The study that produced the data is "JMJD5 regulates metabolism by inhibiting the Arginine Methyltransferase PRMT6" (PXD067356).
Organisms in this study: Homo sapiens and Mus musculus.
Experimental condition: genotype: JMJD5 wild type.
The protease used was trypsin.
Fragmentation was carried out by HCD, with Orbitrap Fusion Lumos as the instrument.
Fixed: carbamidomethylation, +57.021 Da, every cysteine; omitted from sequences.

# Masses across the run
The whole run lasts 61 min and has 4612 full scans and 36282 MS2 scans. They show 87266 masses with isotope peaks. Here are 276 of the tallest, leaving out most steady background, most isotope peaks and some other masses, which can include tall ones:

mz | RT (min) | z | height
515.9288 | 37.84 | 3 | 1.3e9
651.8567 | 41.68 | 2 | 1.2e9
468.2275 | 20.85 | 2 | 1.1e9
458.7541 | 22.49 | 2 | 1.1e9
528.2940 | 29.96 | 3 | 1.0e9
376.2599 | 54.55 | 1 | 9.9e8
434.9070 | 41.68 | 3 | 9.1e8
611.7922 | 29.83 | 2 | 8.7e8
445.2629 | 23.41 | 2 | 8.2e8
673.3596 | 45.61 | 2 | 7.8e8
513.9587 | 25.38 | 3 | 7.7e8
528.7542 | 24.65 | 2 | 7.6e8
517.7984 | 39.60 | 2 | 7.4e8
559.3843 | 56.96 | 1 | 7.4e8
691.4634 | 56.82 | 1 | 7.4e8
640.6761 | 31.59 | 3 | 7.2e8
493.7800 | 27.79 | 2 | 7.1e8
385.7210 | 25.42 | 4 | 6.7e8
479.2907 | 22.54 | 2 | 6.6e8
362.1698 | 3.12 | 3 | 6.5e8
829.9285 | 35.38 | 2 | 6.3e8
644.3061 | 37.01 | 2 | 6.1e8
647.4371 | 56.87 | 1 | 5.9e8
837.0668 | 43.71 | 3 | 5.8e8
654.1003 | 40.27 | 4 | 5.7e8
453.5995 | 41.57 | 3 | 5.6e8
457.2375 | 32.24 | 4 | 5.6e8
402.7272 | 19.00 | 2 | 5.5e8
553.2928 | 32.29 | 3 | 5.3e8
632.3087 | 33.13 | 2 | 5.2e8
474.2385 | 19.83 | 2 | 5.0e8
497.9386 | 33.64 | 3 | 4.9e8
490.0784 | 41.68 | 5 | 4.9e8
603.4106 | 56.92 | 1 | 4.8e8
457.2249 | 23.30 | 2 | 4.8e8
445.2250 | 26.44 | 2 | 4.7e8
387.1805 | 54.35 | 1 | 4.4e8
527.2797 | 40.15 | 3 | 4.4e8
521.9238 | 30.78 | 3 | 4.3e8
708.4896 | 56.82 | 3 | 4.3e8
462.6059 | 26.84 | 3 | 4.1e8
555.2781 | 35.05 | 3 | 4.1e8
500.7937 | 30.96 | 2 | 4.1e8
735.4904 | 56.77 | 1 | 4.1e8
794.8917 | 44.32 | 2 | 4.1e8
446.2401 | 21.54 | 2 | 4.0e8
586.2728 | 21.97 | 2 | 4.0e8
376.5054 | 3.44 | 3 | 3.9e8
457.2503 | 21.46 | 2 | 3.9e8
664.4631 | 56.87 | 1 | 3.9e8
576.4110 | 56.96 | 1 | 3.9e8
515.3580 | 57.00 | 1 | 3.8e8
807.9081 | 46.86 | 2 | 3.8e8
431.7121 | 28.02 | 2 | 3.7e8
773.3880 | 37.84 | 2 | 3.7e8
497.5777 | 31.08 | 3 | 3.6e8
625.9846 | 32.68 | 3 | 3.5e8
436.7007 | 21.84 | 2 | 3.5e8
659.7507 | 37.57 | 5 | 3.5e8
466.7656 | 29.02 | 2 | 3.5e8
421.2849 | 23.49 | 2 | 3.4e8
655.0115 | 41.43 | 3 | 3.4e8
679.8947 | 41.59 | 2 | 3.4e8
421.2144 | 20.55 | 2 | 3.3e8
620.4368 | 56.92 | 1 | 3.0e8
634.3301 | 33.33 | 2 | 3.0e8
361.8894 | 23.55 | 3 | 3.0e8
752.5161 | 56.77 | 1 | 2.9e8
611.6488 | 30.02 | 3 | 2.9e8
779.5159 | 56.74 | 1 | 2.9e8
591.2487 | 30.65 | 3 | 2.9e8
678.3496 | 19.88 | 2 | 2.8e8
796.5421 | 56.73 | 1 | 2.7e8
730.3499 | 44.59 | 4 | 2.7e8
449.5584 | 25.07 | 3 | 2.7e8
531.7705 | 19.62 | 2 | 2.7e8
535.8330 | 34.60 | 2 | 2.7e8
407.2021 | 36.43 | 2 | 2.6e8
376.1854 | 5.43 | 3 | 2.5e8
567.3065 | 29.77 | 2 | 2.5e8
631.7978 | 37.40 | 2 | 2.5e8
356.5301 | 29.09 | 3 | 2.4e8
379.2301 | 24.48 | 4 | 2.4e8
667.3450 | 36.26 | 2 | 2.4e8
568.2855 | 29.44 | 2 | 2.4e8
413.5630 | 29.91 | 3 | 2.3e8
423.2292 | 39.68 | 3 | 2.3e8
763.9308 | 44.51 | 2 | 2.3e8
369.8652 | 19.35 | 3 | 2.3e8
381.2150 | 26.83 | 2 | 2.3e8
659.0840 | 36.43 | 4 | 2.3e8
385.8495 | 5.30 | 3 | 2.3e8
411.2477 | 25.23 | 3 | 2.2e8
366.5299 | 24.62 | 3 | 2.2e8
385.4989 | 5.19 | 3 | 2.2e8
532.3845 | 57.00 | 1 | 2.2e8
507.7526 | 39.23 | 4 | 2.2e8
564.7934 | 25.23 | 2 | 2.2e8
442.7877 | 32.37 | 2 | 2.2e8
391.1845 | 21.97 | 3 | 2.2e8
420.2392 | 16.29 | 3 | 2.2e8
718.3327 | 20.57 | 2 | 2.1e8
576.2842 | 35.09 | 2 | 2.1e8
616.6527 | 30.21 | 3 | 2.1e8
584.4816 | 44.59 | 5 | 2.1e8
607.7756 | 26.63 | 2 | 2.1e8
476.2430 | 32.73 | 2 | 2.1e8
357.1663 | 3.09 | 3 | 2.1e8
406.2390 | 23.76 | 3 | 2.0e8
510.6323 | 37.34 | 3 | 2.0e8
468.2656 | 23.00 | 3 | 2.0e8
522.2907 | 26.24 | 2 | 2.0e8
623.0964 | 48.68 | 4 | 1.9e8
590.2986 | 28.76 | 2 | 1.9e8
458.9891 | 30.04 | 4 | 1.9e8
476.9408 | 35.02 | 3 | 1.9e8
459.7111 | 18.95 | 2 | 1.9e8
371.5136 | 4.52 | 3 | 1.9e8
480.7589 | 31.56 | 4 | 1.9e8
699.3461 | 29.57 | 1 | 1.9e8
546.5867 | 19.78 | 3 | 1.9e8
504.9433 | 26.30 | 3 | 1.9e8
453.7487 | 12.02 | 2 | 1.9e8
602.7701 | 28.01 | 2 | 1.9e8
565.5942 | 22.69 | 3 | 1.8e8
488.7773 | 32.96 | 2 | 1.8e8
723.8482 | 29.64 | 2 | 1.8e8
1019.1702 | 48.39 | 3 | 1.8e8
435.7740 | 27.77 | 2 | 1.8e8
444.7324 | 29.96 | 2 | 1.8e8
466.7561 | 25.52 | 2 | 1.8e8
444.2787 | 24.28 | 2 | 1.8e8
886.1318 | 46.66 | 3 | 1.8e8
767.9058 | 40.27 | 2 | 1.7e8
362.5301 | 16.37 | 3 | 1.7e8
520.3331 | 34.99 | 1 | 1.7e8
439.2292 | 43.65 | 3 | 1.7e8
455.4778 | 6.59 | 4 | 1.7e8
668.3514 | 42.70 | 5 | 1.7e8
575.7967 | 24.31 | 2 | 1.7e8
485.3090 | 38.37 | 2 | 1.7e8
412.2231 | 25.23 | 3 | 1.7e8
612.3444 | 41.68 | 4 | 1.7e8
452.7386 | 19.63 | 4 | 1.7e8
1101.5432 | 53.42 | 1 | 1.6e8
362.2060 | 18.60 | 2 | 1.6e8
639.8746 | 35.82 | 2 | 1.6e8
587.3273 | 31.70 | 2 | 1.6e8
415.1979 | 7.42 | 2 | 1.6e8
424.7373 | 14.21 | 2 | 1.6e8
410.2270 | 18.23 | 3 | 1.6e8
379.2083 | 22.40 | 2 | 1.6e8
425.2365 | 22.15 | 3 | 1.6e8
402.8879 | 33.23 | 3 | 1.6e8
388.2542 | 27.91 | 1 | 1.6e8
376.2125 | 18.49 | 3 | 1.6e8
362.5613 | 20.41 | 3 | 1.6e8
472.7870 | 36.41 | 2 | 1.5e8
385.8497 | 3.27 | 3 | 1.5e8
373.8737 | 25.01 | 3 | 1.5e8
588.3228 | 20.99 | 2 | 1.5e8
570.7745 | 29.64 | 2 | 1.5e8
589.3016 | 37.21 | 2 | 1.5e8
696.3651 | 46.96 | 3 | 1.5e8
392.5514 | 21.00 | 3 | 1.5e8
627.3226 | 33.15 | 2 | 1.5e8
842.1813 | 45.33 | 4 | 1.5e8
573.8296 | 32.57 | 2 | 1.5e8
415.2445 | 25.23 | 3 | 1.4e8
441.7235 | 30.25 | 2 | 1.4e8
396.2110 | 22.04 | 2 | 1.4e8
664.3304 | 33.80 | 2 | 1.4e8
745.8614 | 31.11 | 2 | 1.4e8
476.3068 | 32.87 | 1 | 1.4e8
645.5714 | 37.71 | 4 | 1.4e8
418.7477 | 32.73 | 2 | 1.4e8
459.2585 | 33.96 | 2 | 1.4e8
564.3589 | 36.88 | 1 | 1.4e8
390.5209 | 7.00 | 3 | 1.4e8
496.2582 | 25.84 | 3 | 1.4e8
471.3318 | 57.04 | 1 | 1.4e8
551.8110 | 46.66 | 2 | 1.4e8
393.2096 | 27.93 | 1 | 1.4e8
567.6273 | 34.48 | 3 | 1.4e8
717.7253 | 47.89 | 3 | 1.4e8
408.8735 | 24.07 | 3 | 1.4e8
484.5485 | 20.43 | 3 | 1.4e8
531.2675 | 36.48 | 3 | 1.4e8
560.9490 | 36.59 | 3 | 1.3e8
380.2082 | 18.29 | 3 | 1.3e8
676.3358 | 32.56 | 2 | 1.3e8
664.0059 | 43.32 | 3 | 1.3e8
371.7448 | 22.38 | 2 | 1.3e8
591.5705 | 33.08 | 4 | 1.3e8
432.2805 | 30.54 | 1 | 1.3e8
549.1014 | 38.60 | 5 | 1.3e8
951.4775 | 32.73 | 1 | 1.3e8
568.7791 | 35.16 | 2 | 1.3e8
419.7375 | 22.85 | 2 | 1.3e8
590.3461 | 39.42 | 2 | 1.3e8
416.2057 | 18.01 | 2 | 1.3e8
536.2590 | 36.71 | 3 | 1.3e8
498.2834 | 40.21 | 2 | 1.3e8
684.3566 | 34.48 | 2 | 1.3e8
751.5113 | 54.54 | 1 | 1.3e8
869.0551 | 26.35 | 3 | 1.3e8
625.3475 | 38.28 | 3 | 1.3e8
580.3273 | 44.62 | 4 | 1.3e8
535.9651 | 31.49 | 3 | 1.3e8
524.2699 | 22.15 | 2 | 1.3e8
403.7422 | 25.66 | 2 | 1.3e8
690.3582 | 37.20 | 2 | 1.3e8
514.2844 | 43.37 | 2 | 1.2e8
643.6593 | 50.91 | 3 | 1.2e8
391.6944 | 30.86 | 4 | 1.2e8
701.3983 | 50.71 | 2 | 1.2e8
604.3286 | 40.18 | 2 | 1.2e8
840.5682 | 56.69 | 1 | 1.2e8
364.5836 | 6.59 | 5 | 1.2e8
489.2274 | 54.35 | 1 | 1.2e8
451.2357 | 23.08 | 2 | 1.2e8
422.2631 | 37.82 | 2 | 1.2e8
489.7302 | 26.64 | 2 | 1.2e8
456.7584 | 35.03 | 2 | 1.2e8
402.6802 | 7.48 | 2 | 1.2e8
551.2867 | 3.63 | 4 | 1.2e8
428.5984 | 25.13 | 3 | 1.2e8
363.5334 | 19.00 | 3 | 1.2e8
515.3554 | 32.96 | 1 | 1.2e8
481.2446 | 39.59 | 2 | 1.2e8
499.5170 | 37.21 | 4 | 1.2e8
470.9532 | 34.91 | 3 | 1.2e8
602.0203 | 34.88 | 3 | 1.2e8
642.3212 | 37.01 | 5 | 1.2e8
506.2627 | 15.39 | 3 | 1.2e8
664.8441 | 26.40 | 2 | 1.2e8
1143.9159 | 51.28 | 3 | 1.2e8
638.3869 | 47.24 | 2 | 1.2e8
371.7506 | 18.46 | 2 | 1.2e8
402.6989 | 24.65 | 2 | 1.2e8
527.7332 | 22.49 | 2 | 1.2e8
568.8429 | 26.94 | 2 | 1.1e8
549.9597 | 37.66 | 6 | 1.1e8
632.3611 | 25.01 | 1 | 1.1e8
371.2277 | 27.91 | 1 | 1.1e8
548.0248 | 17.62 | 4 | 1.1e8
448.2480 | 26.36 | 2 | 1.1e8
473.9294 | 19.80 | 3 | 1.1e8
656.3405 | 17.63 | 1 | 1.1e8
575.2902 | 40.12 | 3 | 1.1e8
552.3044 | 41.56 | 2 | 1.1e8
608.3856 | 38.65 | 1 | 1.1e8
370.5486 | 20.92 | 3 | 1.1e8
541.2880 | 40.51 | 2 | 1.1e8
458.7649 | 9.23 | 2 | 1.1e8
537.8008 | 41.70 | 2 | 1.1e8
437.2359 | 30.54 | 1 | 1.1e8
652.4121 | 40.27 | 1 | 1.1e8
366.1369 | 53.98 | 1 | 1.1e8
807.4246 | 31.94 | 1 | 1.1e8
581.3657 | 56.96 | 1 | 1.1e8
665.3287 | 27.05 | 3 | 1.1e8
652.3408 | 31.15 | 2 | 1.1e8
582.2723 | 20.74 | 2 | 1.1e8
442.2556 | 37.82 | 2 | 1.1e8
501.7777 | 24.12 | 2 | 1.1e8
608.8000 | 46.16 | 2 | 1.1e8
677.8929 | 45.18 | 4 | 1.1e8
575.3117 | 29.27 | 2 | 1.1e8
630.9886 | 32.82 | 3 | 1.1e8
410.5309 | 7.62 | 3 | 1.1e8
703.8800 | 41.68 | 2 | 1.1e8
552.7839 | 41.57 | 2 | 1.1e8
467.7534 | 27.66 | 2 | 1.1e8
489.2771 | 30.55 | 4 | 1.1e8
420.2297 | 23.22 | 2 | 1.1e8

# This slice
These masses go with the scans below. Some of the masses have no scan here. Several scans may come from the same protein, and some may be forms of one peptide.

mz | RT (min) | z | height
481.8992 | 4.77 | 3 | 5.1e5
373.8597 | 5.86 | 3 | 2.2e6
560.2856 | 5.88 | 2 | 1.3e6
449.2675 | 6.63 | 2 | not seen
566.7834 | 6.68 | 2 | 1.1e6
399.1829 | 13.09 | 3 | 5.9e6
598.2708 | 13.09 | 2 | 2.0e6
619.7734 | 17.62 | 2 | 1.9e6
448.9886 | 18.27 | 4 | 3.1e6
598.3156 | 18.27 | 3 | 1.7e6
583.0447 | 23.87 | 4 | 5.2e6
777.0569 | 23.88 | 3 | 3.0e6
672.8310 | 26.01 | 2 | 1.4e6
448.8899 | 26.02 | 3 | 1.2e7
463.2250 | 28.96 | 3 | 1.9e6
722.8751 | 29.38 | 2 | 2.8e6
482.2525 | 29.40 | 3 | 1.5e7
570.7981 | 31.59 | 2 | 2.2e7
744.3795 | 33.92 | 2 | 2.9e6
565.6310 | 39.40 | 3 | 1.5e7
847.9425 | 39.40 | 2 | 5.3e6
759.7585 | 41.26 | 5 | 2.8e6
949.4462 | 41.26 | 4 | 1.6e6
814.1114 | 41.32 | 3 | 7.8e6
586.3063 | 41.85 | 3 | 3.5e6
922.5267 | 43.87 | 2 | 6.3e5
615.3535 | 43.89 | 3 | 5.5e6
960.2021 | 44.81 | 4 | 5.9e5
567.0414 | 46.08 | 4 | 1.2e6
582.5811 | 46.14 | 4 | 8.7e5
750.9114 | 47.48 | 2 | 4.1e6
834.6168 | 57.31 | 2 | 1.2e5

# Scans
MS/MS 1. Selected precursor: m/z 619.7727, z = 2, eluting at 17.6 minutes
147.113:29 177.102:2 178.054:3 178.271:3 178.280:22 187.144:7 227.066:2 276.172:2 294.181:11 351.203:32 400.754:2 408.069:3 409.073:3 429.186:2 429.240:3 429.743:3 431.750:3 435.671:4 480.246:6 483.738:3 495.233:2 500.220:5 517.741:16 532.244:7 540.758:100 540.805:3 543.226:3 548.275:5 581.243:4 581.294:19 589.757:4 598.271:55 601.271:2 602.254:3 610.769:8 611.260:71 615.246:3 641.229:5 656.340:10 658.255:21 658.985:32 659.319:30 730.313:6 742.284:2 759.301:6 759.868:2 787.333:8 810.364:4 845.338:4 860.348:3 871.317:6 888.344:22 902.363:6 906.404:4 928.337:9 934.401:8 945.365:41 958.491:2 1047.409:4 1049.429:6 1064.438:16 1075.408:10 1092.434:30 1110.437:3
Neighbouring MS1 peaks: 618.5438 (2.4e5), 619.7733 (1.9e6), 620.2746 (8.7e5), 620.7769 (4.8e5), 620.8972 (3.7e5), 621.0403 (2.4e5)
Assignments: 540.758 = y9^2+, 611.260 = p-17^2+, 945.365 = b8, 351.203 = y3, 1092.434 = b9, 147.113 = y1, 888.344 = b7, 658.255 = b5, 581.294 = y5, 1064.438 = a9, 294.181 = y2, 1075.408 = b9-17, 928.337 = b8-17, 610.769 = p-18^2+, 532.244 = y9-17^2+, 480.246 = y4, 871.317 = b7-17, 759.301 = b6, 500.220 = internal NRND, 641.229 = b5-17, 810.364 = y7, 435.671 = b7-18^2+, 860.348 = a7, 543.226 = b4, 483.738 = y8^2+, 276.172 = y2-18, 429.186 = b3
Plausible peptides:
- [Carbamyl]-DNRNDTEGFK (0.90)
Protein: Breast cancer type 1 susceptibility protein (BRCA1, P38398)

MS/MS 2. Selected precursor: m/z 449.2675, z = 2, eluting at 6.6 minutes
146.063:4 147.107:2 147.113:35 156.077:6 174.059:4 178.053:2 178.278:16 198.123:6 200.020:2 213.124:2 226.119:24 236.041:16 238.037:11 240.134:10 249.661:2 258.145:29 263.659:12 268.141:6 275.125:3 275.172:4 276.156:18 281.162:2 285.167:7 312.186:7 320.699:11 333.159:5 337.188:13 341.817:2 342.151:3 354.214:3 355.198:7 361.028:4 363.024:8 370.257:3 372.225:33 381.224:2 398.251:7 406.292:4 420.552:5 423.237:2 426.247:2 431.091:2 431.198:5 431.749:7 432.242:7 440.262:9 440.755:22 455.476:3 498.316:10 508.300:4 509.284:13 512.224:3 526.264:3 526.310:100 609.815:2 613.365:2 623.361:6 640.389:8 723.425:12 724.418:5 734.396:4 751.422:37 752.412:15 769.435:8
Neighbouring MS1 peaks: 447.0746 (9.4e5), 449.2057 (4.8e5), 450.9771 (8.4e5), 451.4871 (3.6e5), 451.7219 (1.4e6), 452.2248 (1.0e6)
Assignments: 526.310 = b4, 751.422 = b6, 147.113 = y1, 372.225 = y3, 258.145 = y2-17, 226.119 = internal QP, 440.755 = p-17^2+, 509.284 = b4-17, 263.659 = b4^2+, 723.425 = a6, 498.316 = a4, 440.262 = p-18^2+, 398.251 = b3, 355.198 = y3-17, 285.167 = b2, 312.186 = b5^2+, 623.361 = b5, 268.141 = b2-17, 198.123 = internal QP-28, 508.300 = b4-18, 734.396 = b6-17, 275.172 = y2, 370.257 = a3, 354.214 = y3-18, 381.224 = b3-17, 613.365 = y5
Plausible peptides:
- QRIQPQK (0.98)
Protein: Breast cancer type 1 susceptibility protein (BRCA1, P38398)

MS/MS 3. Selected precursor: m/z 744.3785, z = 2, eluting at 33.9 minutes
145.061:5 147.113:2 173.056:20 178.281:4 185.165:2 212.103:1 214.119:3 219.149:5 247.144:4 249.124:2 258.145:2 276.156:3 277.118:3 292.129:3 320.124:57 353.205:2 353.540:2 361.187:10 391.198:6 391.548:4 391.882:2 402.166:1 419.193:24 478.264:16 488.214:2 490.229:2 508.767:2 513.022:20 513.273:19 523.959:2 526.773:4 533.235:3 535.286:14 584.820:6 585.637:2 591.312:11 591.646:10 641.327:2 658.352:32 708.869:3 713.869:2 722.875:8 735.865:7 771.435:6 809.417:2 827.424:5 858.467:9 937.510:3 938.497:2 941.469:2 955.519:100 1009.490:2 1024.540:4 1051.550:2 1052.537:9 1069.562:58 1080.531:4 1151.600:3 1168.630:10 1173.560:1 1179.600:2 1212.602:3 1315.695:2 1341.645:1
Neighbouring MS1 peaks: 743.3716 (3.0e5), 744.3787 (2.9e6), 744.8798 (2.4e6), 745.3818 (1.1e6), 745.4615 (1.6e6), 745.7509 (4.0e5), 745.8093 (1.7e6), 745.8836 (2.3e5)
Assignments: 955.519 = y8, 1069.562 = y9, 320.124 = b2, 658.352 = y5, 419.193 = b3, 173.056 = b1, 478.264 = y8^2+, 535.286 = y9^2+, 361.187 = internal FVN, 1168.630 = y10, 1052.537 = y9-17, 858.467 = y7, 735.865 = p-17^2+, 584.820 = y10^2+, 391.198 = a3, 771.435 = y6, 145.061 = a1, 219.149 = internal FV-28, 526.773 = y9-17^2+, 247.144 = internal FV, 937.510 = y8-18, 533.235 = b4, 276.156 = y2, 1212.602 = b10, 1151.600 = y10-17, 214.119 = internal VN, 292.129 = a2, 938.497 = y8-17, 147.113 = y1, 1051.550 = y9-18, 1315.695 = y11, 641.327 = y5-17, 258.145 = y2-18, 1341.645 = b11, 212.103 = internal NP
Plausible peptides:
- [Carbamyl]-EFVNPSLPREEK (0.90)
Protein: Breast cancer type 1 susceptibility protein (BRCA1, P38398)

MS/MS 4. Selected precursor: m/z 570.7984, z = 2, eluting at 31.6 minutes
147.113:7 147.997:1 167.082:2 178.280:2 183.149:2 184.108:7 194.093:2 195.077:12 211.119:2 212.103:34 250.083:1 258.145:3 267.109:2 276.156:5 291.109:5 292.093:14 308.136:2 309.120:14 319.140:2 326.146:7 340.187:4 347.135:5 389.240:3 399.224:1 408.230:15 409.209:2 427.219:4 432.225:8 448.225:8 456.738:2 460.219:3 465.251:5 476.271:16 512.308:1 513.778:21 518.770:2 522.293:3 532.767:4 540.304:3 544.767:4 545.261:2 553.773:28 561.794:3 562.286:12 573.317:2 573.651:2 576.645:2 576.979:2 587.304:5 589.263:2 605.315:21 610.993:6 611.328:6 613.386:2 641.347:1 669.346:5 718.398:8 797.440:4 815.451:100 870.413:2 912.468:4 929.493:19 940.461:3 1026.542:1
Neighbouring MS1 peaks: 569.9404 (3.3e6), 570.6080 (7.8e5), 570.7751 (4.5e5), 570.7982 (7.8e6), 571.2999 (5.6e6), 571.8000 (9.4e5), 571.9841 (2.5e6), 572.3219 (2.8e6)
Assignments: 815.451 = y7, 212.103 = b2, 605.315 = y5, 513.778 = y9^2+, 929.493 = y8, 476.271 = y4, 408.230 = y7^2+, 309.120 = b3-17, 562.286 = p-17^2+, 195.077 = b2-17, 718.398 = y6, 326.146 = b3, 147.113 = y1, 184.108 = a2, 587.304 = y5-18, 276.156 = y2, 669.346 = internal PIESLE, 465.251 = y8^2+, 427.219 = internal PIES, 797.440 = y7-18, 912.468 = y8-17, 340.187 = internal PIE, 561.794 = p-18^2+, 258.145 = y2-18, 389.240 = y3, 540.304 = internal PIESL, 308.136 = b3-18, 456.738 = y8-17^2+, 194.093 = b2-18, 1026.542 = y9, 399.224 = y7-18^2+
Plausible peptides:
- NPNPIESLEK (0.99)
Protein: Breast cancer type 1 susceptibility protein (BRCA1, P38398)

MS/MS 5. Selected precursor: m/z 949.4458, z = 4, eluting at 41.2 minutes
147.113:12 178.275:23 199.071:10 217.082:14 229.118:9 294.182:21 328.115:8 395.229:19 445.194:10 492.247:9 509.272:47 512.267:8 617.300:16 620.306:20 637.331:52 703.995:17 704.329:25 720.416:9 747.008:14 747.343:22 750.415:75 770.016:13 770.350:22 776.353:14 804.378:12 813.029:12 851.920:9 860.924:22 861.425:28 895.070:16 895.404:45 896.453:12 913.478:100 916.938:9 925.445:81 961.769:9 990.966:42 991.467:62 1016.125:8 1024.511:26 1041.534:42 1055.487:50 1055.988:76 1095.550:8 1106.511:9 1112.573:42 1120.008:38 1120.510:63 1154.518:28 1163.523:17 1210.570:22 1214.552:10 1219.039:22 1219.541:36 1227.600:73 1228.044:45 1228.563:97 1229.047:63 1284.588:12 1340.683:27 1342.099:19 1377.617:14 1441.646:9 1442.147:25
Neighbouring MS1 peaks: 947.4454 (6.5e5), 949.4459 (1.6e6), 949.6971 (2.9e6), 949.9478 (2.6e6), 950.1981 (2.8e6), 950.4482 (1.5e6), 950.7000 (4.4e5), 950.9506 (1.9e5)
Assignments: 913.478 = y7, 925.445 = b16^2+, 1055.988 = b18^2+ iso1, 750.415 = y6, 1227.600 = y10, 1120.510 = b19^2+ iso1, 991.467 = b17^2+ iso1, 637.331 = y5, 1055.487 = b18^2+, 509.272 = y4, 895.404 = b23^3+ iso1, 1228.044 = b21^2+, 990.966 = b17^2+, 1112.573 = y9, 1041.534 = y8, 1120.008 = b19^2+, 1219.541 = b21-17^2+, 861.425 = b15^2+ iso1, 1154.518 = b20-18^2+, 1340.683 = y11, 1024.511 = y8-17, 1442.147 = b25^2+ iso1, 704.329 = b18^3+ iso1, 747.343 = b19^3+ iso1, 860.924 = b15^2+, 1219.039 = b21-18^2+, 1210.570 = y10-17, 294.182 = y2, 620.306 = y5-17, 1342.099 = b23^2+, 395.229 = y3, 703.995 = b18^3+, 1163.523 = b20^2+, 895.070 = b23^3+, 617.300 = b16^3+, 1377.617 = b24^2+, 217.082 = internal ES, 747.008 = b19^3+, 804.378 = b14^2+, 896.453 = y7-17, 147.113 = y1, 1284.588 = b22^2+, 199.071 = internal ES-18, 445.194 = internal SELD, 851.920 = b15-18^2+, 916.938 = b16-17^2+, 1441.646 = b25^2+, 492.247 = y4-17, 229.118 = internal EV, 1095.550 = y9-17, 512.267 = y8-18^2+
Plausible peptides:
- YPLGHEVNHSRETSIEMEESELDAQYLQNTFK (0.99)
Protein: Breast cancer type 1 susceptibility protein (BRCA1, P38398)

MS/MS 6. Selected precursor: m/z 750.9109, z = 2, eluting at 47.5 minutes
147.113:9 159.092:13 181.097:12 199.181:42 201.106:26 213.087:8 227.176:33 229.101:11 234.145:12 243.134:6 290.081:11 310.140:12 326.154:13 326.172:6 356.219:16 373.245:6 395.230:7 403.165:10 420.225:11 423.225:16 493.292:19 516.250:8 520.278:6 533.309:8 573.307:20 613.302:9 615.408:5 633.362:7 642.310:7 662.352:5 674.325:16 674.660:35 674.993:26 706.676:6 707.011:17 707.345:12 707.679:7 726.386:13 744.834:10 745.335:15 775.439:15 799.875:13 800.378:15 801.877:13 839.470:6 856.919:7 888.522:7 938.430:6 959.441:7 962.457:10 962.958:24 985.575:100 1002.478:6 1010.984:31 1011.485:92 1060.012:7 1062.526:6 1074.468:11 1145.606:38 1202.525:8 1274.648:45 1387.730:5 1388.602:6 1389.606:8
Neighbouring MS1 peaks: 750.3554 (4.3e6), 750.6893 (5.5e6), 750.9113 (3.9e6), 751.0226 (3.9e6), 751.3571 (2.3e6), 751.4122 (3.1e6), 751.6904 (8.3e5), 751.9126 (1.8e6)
Assignments: 985.575 = y8, 1274.648 = y10, 199.181 = a2, 1145.606 = y9, 227.176 = b2, 573.307 = y9^2+, 493.292 = y8^2+, 356.219 = b3, 775.439 = y6, 726.386 = b6, 403.165 = internal LEC, 147.113 = y1, 613.302 = b5, 516.250 = b4, 888.522 = y7, 1387.730 = y11, 615.408 = y5
Plausible peptides:
- ILECPICLELIK (0.99)
Protein: Breast cancer type 1 susceptibility protein (BRCA1, P38398)
Likely co-fragmented peptide: MPPPDLPLWQDCHELWSK [z=3] - 229.101 = b2, 234.145 = y2, 326.154 = b3, 420.225 = y3, 533.309 = y4, 662.352 = y5, 959.441 = y7, 1074.468 = y8, 1202.525 = y9, 1388.602 = y10

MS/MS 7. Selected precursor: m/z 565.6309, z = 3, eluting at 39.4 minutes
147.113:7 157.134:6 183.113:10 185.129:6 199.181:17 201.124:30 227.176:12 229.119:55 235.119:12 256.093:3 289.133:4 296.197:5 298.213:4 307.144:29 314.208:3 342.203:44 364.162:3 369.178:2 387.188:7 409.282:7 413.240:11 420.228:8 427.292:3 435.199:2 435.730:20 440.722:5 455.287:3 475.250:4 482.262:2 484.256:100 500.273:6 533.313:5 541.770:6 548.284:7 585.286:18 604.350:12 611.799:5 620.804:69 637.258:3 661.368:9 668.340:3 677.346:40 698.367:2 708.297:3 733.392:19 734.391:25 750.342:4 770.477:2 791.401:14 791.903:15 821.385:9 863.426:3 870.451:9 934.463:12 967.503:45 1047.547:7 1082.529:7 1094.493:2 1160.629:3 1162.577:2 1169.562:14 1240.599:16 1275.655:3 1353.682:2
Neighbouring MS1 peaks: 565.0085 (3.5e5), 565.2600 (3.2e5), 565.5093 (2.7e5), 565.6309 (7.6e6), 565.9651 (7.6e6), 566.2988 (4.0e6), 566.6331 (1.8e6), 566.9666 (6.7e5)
Assignments: 484.256 = y8^2+, 620.804 = y11^2+, 229.119 = b2, 967.503 = y8, 342.203 = b3, 677.346 = y12^2+, 201.124 = a2, 307.144 = y2, 435.730 = y7^2+, 733.392 = y6, 585.286 = y10^2+, 199.181 = internal LL-28, 1240.599 = y11, 791.903 = y14^2+ iso1, 1169.562 = y10, 791.401 = y14^2+, 227.176 = internal LL, 604.350 = y5, 235.119 = internal PH, 413.240 = internal DLLA, 661.368 = internal PHEALI, 870.451 = y7, 420.228 = y3, 387.188 = internal LASD, 548.284 = internal PHEAL, 1082.529 = y9, 147.113 = y1, 157.134 = internal LA-28, 185.129 = internal LA, 541.770 = y9^2+, 533.313 = y4, 611.799 = y11-18^2+, 298.213 = internal LLA, 475.250 = y8-18^2+, 289.133 = y2-18, 668.340 = y12-18^2+, 427.292 = a4, 455.287 = b4, 364.162 = internal PHE, 314.208 = a3, 1275.655 = b12, 435.199 = internal PHEA, 1353.682 = y12, 1162.577 = b11
Plausible peptides:
- IDLLASDPHEALICK (0.99)
Protein: Breast cancer type 1 susceptibility protein (BRCA1, P38398)

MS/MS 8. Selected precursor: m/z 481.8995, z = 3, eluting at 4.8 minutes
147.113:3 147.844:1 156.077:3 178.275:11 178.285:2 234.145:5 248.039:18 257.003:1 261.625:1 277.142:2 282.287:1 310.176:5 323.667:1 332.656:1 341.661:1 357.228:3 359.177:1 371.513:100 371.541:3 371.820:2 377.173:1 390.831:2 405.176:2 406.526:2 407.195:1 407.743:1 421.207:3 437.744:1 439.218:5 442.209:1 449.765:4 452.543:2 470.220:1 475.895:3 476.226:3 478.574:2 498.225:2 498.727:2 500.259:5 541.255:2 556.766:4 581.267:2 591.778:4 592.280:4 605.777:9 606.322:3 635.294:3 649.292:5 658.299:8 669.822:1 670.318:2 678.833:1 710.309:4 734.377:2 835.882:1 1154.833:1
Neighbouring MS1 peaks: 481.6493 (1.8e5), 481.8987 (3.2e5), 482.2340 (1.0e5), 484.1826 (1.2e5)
Assignments: 605.777 = b10^2+, 649.292 = b11^2+, 234.145 = y2, 710.309 = b6, 476.226 = p-17^3+, 147.113 = y1, 475.895 = p-18^3+, 606.322 = y5, 734.377 = y6, 541.255 = b9^2+, 581.267 = b5, 670.318 = y11-17^2+, 669.822 = y11-18^2+, 678.833 = y11^2+, 359.177 = y6-17^2+
Plausible peptides:
- SSRYSEQSRESK (0.99)
Protein: Pre-mRNA-splicing factor CWC22 homolog (CWC22, Q9HCG8)

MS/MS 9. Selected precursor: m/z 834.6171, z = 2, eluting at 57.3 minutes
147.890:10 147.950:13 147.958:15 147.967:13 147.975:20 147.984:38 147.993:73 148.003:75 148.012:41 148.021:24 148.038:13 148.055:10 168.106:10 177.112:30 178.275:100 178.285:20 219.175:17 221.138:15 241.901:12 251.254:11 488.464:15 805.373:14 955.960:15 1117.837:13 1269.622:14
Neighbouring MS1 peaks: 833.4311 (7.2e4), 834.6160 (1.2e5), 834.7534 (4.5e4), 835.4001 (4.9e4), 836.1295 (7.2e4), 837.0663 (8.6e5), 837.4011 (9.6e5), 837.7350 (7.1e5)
Assignments: none
Plausible peptides: not identified

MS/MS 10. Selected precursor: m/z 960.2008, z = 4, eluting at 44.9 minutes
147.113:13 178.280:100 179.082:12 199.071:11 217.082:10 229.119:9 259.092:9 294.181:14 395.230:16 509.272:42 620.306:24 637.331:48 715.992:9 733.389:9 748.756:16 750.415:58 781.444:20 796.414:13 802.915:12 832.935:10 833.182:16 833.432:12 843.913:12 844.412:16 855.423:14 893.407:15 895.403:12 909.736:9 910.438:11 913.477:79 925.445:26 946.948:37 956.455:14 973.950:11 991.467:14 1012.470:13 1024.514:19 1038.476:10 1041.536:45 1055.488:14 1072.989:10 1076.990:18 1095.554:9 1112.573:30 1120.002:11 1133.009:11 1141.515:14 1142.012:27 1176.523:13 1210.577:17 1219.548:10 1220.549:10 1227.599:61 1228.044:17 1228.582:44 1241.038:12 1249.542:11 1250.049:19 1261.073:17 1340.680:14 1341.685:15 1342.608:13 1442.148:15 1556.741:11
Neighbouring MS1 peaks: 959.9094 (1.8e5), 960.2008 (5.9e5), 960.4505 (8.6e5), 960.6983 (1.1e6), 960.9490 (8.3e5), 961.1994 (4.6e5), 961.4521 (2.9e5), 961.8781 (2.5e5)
Assignments: none
Plausible peptides: no confident match

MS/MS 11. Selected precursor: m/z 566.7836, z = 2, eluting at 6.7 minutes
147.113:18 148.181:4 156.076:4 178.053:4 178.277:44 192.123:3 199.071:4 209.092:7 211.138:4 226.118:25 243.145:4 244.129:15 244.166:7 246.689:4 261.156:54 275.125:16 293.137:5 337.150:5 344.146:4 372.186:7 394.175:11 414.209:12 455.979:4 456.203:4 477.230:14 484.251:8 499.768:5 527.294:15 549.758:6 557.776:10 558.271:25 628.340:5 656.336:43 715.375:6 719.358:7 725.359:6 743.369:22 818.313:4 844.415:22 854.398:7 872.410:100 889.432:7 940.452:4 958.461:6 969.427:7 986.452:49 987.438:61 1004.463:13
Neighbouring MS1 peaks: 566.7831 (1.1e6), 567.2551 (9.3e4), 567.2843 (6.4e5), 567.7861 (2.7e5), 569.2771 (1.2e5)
Assignments: 872.410 = b7, 261.156 = y2, 986.452 = b8, 656.336 = b5, 558.271 = p-17^2+, 743.369 = b6, 844.415 = a7, 147.113 = y1, 244.129 = y2-17, 527.294 = b4, 477.230 = y4, 414.209 = b3, 557.776 = p-18^2+, 969.427 = b8-17, 719.358 = y6, 372.186 = b6^2+, 854.398 = b7-18, 958.461 = a8, 715.375 = a6, 725.359 = b6-18, 628.340 = a5, 243.145 = y2-18
Plausible peptides:
- RQELESENK (0.99)
Protein: Unconventional myosin-Va (MYO5A, Q9Y4I1) (or a close relative)

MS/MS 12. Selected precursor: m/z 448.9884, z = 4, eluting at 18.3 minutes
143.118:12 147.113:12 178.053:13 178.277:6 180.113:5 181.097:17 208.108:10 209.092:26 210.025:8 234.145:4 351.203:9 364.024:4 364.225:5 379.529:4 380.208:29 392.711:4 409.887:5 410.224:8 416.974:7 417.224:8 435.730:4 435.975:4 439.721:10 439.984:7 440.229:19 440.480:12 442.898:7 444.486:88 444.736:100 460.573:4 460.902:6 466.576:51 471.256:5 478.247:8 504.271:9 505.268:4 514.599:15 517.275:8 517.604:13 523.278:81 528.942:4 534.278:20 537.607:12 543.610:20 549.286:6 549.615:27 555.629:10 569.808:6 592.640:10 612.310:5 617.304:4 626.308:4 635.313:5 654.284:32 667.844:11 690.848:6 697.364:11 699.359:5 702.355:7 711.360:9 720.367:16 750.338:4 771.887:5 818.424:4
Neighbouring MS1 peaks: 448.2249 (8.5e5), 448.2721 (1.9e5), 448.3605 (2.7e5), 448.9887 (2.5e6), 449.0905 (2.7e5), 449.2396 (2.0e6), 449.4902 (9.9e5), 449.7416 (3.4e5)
Assignments: 444.736 = p-17^4+, 444.486 = p-18^4+, 523.278 = y14^3+, 466.576 = y12^3+, 549.615 = b15^3+, 209.092 = b2-17, 147.113 = y1, 555.629 = y15^3+, 208.108 = b2-18, 504.271 = y13^3+, 478.247 = y8^2+, 417.224 = y15^4+ iso1, 416.974 = y15^4+, 442.898 = y11^3+, 690.848 = y12-17^2+, 699.359 = y12^2+, 771.887 = b14-17^2+, 234.145 = y2, 818.424 = y7, 392.711 = y14^4+
Plausible peptides:
- QPGLARSQHNRWAGSK (0.99)
Protein: Breast cancer type 1 susceptibility protein (BRCA1, P38398)

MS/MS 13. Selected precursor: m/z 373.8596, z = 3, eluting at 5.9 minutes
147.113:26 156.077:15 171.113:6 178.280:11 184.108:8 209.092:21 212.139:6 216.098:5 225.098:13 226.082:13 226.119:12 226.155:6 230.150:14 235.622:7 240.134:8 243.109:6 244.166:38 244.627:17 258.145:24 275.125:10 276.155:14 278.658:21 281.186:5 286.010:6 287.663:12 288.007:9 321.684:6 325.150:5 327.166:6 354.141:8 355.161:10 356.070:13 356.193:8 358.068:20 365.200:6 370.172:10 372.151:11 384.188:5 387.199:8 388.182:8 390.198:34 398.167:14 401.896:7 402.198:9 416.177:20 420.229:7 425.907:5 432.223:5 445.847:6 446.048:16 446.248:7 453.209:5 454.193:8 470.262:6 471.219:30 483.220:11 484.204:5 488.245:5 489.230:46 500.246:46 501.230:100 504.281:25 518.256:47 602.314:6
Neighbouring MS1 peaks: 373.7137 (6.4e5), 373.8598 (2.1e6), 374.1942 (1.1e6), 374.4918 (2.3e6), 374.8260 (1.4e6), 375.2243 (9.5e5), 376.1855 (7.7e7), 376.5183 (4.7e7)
Assignments: 501.230 = y4-17, 518.256 = y4, 500.246 = y4-18, 489.230 = b5, 390.198 = y3, 471.219 = b5-18, 147.113 = y1, 258.145 = y2-18, 230.150 = b2, 276.155 = y2, 372.151 = internal QNE, 402.198 = b4, 354.141 = internal QNE-18, 388.182 = internal KGDS, 356.193 = internal IQN, 212.139 = b2-18, 243.109 = internal QN, 602.314 = b6, 384.188 = b4-18
Plausible peptides:
- TKGDSIQNEK (0.99)
Protein: Breast cancer type 1 susceptibility protein (BRCA1, P38398)

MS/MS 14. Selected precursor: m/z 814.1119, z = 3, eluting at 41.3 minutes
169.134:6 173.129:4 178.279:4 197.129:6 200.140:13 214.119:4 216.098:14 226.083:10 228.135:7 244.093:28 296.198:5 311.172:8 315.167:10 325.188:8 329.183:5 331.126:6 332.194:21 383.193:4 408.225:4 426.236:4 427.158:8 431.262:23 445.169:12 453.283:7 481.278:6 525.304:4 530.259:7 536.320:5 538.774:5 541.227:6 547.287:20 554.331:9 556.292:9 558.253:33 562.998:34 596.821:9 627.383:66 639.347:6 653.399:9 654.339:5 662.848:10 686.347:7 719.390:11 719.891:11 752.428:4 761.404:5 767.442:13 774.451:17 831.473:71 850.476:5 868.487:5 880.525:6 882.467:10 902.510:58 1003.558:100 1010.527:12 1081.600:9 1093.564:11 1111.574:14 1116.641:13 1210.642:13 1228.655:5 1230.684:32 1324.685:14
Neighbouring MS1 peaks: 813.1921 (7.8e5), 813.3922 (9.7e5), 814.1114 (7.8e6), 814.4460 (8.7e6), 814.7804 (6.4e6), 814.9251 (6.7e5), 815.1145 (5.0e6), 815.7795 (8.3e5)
Assignments: 1003.558 = y10, 831.473 = y8, 627.383 = y6, 902.510 = y9, 558.253 = b5, 1230.684 = y12, 244.093 = b2, 431.262 = y4, 332.194 = y3, 547.287 = b10-18^2+, 774.451 = y7, 216.098 = a2, 1324.685 = b12, 1111.574 = b10, 1116.641 = y11, 1210.642 = b11, 200.140 = internal NI-28, 445.169 = b4, 1010.527 = b9, 719.891 = b13^2+ iso1, 719.390 = b13^2+, 1093.564 = b10-18, 882.467 = b8, 662.848 = b12^2+, 315.167 = y3-17, 226.083 = b2-18, 556.292 = b10^2+, 596.821 = b11-18^2+, 427.158 = b4-18, 311.172 = internal VQT-18, 325.188 = internal PVQ, 228.135 = internal NI, 453.283 = internal NIKP, 530.259 = a5, 686.347 = b6, 197.129 = internal PV, 331.126 = b3, 639.347 = internal PVQTVN, 541.227 = b5-17, 481.278 = internal PVVGQ, 169.134 = internal PV-28, 654.339 = b12-17^2+, 761.404 = b14-17^2+, 296.198 = internal PVV, 329.183 = internal VQT, 214.119 = internal VN, 426.236 = internal PVQT, 525.304 = internal PVQTV
Plausible peptides:
- NESNIKPVQTVNITAGFPVVGQK (0.99)
Protein: Breast cancer type 1 susceptibility protein (BRCA1, P38398)

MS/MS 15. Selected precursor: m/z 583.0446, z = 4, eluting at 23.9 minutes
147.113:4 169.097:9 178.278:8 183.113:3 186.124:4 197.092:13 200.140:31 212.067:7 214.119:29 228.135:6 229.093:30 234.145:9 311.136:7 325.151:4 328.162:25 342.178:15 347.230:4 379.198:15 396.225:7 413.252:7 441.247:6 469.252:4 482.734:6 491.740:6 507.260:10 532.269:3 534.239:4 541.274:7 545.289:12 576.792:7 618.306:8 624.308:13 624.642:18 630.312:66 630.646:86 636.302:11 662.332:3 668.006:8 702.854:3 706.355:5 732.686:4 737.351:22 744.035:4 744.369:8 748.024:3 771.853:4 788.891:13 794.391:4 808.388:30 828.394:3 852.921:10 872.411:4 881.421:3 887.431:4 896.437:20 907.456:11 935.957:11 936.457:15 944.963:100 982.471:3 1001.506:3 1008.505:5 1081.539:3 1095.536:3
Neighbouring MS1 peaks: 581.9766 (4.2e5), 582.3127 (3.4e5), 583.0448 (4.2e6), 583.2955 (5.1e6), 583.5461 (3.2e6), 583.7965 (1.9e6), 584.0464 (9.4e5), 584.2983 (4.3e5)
Assignments: 944.963 = y17^2+, 630.646 = y17^3+ iso1, 630.312 = y17^3+, 200.140 = internal NI-28, 808.388 = y7, 229.093 = internal NN, 214.119 = b2, 328.162 = b3, 737.351 = y6, 896.437 = y16^2+, 936.457 = y17-17^2+, 342.178 = internal NNI, 197.092 = b2-17, 788.891 = y14^2+, 636.302 = y5, 935.957 = y17-18^2+, 907.456 = y8, 507.260 = y4, 852.921 = y15^2+, 234.145 = y2, 668.006 = y18^3+, 744.369 = y20^3+ iso1, 311.136 = b3-17, 413.252 = a4, 228.135 = internal NI, 441.247 = b4, 1008.505 = y9, 347.230 = y3, 887.431 = y16-18^2+, 744.035 = y20^3+, 186.124 = a2, 147.113 = y1, 1095.536 = y10, 1001.506 = y18^2+, 702.854 = b13-18^2+
Plausible peptides:
- VNNIPSQSTRHSTVATECLSK (0.99)
Protein: Breast cancer type 1 susceptibility protein (BRCA1, P38398)

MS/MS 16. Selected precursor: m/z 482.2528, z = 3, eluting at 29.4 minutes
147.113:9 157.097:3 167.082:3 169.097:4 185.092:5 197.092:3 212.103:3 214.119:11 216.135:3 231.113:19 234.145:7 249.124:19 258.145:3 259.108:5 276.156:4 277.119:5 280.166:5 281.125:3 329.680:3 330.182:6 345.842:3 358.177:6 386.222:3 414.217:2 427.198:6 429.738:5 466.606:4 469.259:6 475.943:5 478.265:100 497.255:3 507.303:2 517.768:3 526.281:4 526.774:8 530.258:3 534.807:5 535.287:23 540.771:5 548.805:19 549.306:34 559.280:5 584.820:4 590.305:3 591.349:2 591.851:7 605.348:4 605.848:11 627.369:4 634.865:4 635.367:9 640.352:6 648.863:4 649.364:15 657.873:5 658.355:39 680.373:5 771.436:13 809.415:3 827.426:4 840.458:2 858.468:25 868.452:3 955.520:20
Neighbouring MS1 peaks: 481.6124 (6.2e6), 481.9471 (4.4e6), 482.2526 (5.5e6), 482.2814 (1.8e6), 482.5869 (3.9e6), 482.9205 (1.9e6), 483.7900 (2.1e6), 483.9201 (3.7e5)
Relative to scan 3, this peptide measures about 43.01 Da lighter. Recurring here: scan 3's y2, y5, y6, y7, y8, y8^2+, y9^2+ and y10^2+. Shifted by that mass: that scan's b2 to 277.119.
Assignments: 478.265 = y8^2+, 658.355 = y5, 858.468 = y7, 535.287 = y9^2+, 955.520 = y8, 249.124 = a2, 771.436 = y6, 214.119 = internal VN, 147.113 = y1, 526.774 = y9-17^2+, 358.177 = b3-18, 469.259 = y8-18^2+, 429.738 = y7^2+, 185.092 = internal PS, 680.373 = internal PSLPRE, 277.119 = b2, 259.108 = b2-18, 584.820 = y10^2+, 276.156 = y2, 526.281 = y9-18^2+, 157.097 = internal PS-28, 167.082 = internal PS-18, 329.680 = y5^2+, 212.103 = internal NP, 386.222 = y6^2+, 258.145 = y2-18, 840.458 = y7-18
Plausible peptides:
- EFVNPSLPREEK (0.99)
Protein: Breast cancer type 1 susceptibility protein (BRCA1, P38398)

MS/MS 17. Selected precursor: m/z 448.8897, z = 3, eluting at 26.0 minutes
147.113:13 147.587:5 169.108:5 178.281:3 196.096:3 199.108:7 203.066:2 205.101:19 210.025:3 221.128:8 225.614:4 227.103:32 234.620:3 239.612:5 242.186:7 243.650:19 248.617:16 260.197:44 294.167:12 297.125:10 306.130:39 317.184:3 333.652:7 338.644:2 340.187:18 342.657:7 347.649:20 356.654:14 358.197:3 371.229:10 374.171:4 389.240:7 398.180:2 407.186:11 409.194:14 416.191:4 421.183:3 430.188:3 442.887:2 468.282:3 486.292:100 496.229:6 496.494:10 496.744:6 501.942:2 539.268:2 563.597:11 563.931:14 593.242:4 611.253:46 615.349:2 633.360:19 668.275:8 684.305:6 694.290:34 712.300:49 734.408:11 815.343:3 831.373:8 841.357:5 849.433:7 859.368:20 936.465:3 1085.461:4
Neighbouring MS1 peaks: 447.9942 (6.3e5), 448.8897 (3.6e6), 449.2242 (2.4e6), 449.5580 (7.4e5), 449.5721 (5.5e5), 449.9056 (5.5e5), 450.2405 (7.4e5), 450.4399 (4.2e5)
Assignments: 486.292 = y4, 712.300 = b6, 611.253 = b5, 260.197 = y2, 306.130 = b5^2+, 694.290 = b6-18, 227.103 = internal PE, 347.649 = b6-18^2+, 859.368 = b7, 205.101 = b3^2+, 633.360 = y5, 243.650 = y4^2+, 340.187 = internal PEL, 248.617 = b4^2+, 356.654 = b6^2+, 409.194 = b3, 147.113 = y1, 294.167 = b2, 734.408 = y6, 371.229 = y3-18, 297.125 = b5-18^2+, 831.373 = a7, 242.186 = y2-18, 849.433 = y7, 389.240 = y3, 199.108 = internal PE-28, 684.305 = a6, 496.229 = b4, 841.357 = b7-18, 147.587 = b2^2+, 239.612 = b4-18^2+, 1085.461 = b9, 593.242 = b5-18, 374.171 = internal FPE, 421.183 = b7-18^2+, 468.282 = y4-18, 936.465 = y8, 317.184 = y5^2+, 196.096 = b3-18^2+, 430.188 = b7^2+, 203.066 = internal DS, 615.349 = y5-18, 442.887 = p-18^3+
Plausible peptides:
- RHDSDTFPELK (0.99)
Protein: Breast cancer type 1 susceptibility protein (BRCA1, P38398)

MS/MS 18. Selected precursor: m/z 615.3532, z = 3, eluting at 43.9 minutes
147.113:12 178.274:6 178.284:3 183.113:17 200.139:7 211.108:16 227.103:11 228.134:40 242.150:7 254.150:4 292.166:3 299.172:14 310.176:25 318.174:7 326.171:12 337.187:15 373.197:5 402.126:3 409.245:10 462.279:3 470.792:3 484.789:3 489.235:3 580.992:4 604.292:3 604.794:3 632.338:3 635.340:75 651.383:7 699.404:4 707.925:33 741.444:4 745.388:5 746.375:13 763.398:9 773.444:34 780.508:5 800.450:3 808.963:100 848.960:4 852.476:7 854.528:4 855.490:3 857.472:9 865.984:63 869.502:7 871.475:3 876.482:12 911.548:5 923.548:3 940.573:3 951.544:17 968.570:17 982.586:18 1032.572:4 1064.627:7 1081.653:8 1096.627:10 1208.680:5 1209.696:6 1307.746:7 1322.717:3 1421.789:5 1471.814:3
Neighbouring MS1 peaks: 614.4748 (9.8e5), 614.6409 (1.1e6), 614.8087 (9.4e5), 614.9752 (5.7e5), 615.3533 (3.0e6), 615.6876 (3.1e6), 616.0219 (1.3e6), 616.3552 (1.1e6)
Assignments: 808.963 = y14^2+, 635.340 = y5, 865.984 = y15^2+, 228.134 = b2, 773.444 = y13^2+, 707.925 = y12^2+, 310.176 = y2, 968.570 = b9, 951.544 = b9-17, 211.108 = b2-17, 299.172 = b3, 746.375 = y6-17, 876.482 = y7, 147.113 = y1, 326.171 = internal PEV, 227.103 = internal PE, 409.245 = y3, 857.472 = y15-17^2+, 763.398 = y6, 1081.653 = b10, 318.174 = y5^2+, 651.383 = y11^2+, 200.139 = a2, 1064.627 = b10-17, 869.502 = b8, 242.150 = internal LQ, 852.476 = b8-17, 745.388 = y6-18, 373.197 = y6-18^2+, 1032.572 = y9, 489.235 = internal PEVY, 800.450 = y14-17^2+, 940.573 = a9, 292.166 = y2-18, 484.789 = b9^2+
Plausible peptides:
- LNAMLRLGVLQPEVYK (0.99)
Protein: Breast cancer type 1 susceptibility protein (BRCA1, P38398)

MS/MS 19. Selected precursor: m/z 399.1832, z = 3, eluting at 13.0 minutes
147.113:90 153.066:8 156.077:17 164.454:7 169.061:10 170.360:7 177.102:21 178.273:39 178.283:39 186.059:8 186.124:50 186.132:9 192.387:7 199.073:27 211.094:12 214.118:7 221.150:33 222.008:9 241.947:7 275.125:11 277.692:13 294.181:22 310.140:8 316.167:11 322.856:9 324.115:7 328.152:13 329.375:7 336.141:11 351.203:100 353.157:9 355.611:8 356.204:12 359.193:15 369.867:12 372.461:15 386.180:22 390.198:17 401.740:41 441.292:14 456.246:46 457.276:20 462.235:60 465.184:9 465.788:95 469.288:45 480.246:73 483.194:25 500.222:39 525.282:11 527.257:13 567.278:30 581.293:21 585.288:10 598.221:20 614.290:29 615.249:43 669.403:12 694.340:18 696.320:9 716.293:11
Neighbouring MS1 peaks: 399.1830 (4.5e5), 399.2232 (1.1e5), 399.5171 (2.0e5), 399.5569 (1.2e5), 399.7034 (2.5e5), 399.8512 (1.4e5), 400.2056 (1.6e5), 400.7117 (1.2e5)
Against scan 1, the neutral mass is about 43.00 Da lighter. Recurring here: that scan's y1, y2, y3, y4 and y5. Shifted by that mass: that scan's b3 to 386.180, b4 to 500.222, b5 to 615.249, b6 to 716.293.
Assignments: 351.203 = y3, 147.113 = y1, 480.246 = y4, 462.235 = y4-18, 615.249 = b5, 500.222 = b4, 483.194 = b4-17, 294.181 = y2, 386.180 = b3, 581.293 = y5, 598.221 = b5-17, 716.293 = b6, 696.320 = y6
Plausible peptides:
- DNRNDTEGFK (0.99)
Protein: Breast cancer type 1 susceptibility protein (BRCA1, P38398)

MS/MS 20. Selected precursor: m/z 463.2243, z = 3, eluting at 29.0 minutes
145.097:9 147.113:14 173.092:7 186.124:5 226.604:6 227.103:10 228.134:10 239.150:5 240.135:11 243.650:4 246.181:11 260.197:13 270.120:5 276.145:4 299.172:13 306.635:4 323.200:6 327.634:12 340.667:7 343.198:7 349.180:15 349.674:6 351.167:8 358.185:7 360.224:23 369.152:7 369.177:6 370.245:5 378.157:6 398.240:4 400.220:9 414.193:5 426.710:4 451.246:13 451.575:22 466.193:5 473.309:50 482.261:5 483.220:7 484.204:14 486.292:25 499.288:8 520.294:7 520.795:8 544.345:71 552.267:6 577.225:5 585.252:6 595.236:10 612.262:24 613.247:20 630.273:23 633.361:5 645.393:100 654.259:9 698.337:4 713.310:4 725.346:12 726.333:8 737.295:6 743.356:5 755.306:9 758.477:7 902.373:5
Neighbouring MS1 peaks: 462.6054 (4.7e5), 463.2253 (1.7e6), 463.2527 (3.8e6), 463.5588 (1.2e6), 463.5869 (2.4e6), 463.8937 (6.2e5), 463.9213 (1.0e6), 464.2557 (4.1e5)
Compared with scan 17, this peptide measures about 43.00 Da heavier. Shared peaks include that scan's y1, y2, y4, y4^2+ and y5. Shifted by that mass, divided by the ion's charge: scan 17's b3^2+ to 226.604, b4^2+ to 270.120, b5 to 654.259, b5^2+ to 327.634, b6 to 755.306.
Assignments: 486.292 = y4, 147.113 = y1, 260.197 = y2, 327.634 = b5^2+, 654.259 = b5, 755.306 = b6, 369.152 = b6-18^2+, 226.604 = b3^2+, 737.295 = b6-18, 378.157 = b6^2+, 902.373 = b7, 633.361 = y5, 270.120 = b4^2+, 243.650 = y4^2+
Plausible peptides:
- [Carbamyl]-RHDSDTFPELK (0.75)
Protein: Breast cancer type 1 susceptibility protein (BRCA1, P38398), if the peptide is right

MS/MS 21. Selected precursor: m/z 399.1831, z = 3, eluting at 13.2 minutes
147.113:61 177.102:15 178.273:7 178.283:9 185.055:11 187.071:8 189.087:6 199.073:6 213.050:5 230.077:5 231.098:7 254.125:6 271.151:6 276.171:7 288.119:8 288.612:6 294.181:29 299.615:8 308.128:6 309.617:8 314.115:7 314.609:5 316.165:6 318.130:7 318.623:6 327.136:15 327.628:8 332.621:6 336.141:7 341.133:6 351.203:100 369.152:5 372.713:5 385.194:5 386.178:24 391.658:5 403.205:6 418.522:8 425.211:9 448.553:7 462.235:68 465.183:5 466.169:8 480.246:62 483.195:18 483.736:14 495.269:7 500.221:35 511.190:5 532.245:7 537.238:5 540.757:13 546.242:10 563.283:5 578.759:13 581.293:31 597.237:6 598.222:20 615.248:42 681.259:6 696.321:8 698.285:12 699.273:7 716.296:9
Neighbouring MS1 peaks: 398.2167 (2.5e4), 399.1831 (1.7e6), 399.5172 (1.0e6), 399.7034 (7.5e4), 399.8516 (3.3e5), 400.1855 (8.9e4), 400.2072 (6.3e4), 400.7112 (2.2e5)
The same precursor as scan 19 and at about the same time. The peaks in common include scan 19's b5, b6, y1, y2, y3, y4, y5 and y6.
Assignments: 351.203 = y3, 462.235 = y4-18, 480.246 = y4, 147.113 = y1, 615.248 = b5, 500.221 = b4, 581.293 = y5, 294.181 = y2, 386.178 = b3, 598.222 = b5-17, 483.195 = b4-17, 483.736 = y8^2+, 540.757 = y9^2+, 698.285 = b6-18, 716.296 = b6, 696.321 = y6, 288.119 = internal TEG, 187.071 = internal EG, 299.615 = b5-17^2+, 532.245 = y9-17^2+, 699.273 = b6-17, 276.171 = y2-18, 231.098 = internal TE, 597.237 = b5-18, 308.128 = b5^2+, 271.151 = internal NR, 230.077 = b2, 385.194 = internal NRN, 369.152 = b3-17, 563.283 = y5-18, 213.050 = b2-17
Plausible peptides:
- DNRNDTEGFK (0.99)
Protein: Breast cancer type 1 susceptibility protein (BRCA1, P38398)

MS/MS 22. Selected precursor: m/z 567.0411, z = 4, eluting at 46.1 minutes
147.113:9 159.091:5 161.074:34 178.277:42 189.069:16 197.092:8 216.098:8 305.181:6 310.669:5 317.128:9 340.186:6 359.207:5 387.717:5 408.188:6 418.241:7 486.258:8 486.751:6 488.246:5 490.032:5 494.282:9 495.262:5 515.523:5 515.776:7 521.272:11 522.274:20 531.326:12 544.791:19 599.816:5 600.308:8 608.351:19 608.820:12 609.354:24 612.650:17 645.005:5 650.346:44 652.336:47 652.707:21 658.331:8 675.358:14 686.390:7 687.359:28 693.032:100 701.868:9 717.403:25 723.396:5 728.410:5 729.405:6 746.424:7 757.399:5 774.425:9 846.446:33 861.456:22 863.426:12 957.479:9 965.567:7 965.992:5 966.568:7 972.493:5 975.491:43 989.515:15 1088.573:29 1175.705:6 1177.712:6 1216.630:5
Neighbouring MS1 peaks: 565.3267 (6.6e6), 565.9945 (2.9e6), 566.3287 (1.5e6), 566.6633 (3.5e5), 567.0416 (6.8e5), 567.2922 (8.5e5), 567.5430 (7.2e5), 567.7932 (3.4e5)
Assignments: 693.032 = y16^3+, 652.336 = y10^2+, 650.346 = y15^3+, 975.491 = y7, 161.074 = a2, 846.446 = y6, 1088.573 = y8, 717.403 = y5, 544.791 = y8^2+, 612.650 = y14^3+, 189.069 = b2, 608.820 = y9^2+, 863.426 = b7, 531.326 = y4, 317.128 = b3, 147.113 = y1, 701.868 = y11^2+, 957.479 = y7-18, 216.098 = internal SQ, 600.308 = y9-17^2+, 418.241 = y3, 359.207 = y5^2+, 159.091 = immonium W, 488.246 = y7^2+, 599.816 = y9-18^2+, 1216.630 = y9
Plausible peptides:
- GMQIRYNVSQLEEWLRDK (0.99)
Protein: Unconventional myosin-Va (MYO5A, Q9Y4I1)

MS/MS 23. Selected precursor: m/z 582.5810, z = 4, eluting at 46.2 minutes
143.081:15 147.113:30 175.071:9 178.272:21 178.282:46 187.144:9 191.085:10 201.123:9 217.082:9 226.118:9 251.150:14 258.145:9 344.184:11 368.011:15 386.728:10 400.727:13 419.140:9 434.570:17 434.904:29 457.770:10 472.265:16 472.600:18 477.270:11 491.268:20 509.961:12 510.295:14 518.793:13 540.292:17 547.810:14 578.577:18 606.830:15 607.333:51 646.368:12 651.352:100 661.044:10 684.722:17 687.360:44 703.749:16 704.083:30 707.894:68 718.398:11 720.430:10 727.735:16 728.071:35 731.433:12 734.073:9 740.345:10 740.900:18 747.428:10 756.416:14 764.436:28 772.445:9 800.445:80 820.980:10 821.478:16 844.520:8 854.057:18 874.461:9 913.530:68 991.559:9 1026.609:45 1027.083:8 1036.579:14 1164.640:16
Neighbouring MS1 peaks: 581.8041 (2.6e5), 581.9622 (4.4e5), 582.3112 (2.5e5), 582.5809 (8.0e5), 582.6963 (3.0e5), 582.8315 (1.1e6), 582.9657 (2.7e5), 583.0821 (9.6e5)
Assignments: 651.352 = y11^2+, 800.445 = b7, 913.530 = b8, 707.894 = y12^2+, 1026.609 = b9, 687.360 = b6, 728.071 = b19^3+ iso1, 704.083 = y18^3+ iso1, 147.113 = y1, 764.436 = y13^2+, 472.600 = y12^3+ iso1, 684.722 = b18^3+, 434.570 = y11^3+, 703.749 = y18^3+, 727.735 = b19^3+, 472.265 = y12^3+, 821.478 = y14^2+ iso1, 1164.640 = y10, 510.295 = y13^3+ iso1, 1036.579 = y9, 251.150 = internal LH, 400.727 = b7^2+, 518.793 = y9^2+, 509.961 = y13^3+, 646.368 = b11^2+, 344.184 = b6^2+, 747.428 = y19^3+, 661.044 = b17^3+, 820.980 = y14^2+, 191.085 = a2, 201.123 = internal SL, 772.445 = a7, 258.145 = y2-18
Plausible peptides:
- SMQRLALILHQLGRYSLAEK (0.99)
Protein: Tetratricopeptide repeat protein 7B (TTC7B, Q86TV6)

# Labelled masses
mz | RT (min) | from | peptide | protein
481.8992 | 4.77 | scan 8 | SSRYSEQSRESK | CWC22
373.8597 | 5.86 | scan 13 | TKGDSIQNEK | BRCA1
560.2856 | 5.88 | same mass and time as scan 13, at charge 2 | TKGDSIQNEK | BRCA1
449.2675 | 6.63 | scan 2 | QRIQPQK | BRCA1
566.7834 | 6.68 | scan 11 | RQELESENK | MYO5A (or a close relative)
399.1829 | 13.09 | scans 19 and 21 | DNRNDTEGFK | BRCA1
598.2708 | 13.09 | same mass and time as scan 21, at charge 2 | DNRNDTEGFK | BRCA1
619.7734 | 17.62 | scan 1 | [Carbamyl]-DNRNDTEGFK | BRCA1
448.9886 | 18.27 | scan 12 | QPGLARSQHNRWAGSK | BRCA1
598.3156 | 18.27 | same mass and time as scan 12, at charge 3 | QPGLARSQHNRWAGSK | BRCA1
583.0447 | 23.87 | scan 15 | VNNIPSQSTRHSTVATECLSK | BRCA1
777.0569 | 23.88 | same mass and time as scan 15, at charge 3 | VNNIPSQSTRHSTVATECLSK | BRCA1
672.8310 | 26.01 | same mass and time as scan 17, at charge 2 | RHDSDTFPELK | BRCA1
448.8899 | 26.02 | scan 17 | RHDSDTFPELK | BRCA1
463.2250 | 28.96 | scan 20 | [Carbamyl]-RHDSDTFPELK (uncertain) | BRCA1, if the peptide is right
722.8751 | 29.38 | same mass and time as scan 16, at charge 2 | EFVNPSLPREEK | BRCA1
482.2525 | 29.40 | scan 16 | EFVNPSLPREEK | BRCA1
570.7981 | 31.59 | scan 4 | NPNPIESLEK | BRCA1
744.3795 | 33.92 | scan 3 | [Carbamyl]-EFVNPSLPREEK | BRCA1
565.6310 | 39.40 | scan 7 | IDLLASDPHEALICK | BRCA1
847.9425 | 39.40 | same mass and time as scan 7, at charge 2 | IDLLASDPHEALICK | BRCA1
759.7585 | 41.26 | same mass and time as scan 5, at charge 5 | YPLGHEVNHSRETSIEMEESELDAQYLQNTFK | BRCA1
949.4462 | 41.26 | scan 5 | YPLGHEVNHSRETSIEMEESELDAQYLQNTFK | BRCA1
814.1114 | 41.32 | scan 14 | NESNIKPVQTVNITAGFPVVGQK | BRCA1
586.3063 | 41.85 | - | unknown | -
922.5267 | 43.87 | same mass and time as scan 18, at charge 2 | LNAMLRLGVLQPEVYK | BRCA1
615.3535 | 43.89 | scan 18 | LNAMLRLGVLQPEVYK | BRCA1
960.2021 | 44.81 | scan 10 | unknown | -
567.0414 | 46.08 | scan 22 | GMQIRYNVSQLEEWLRDK | MYO5A
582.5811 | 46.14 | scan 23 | SMQRLALILHQLGRYSLAEK | TTC7B
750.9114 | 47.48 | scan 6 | ILECPICLELIK | BRCA1
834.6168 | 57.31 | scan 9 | unknown | -

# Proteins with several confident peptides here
- Scans 1, 2, 3, 4, 5, 6, 7, 12, 13, 14, 15, 16, 17, 18, 19 and 21: 13 peptides of Breast cancer type 1 susceptibility protein (BRCA1, P38398). These scans cover residues 21-32, 169-175, 310-325, 429-443, 557-576, 691-701, 720-731, 821-862, 913-935, 1080-1095 and 1234-1254 of its 1863 residues. Scan 20 may belong here too.
- Scans 11 and 22: 2 peptides of Unconventional myosin-Va (MYO5A, Q9Y4I1). These scans cover residues 1208-1216 and 1716-1733 of its 1855 residues. 1 of the peptides could also come from a close relative.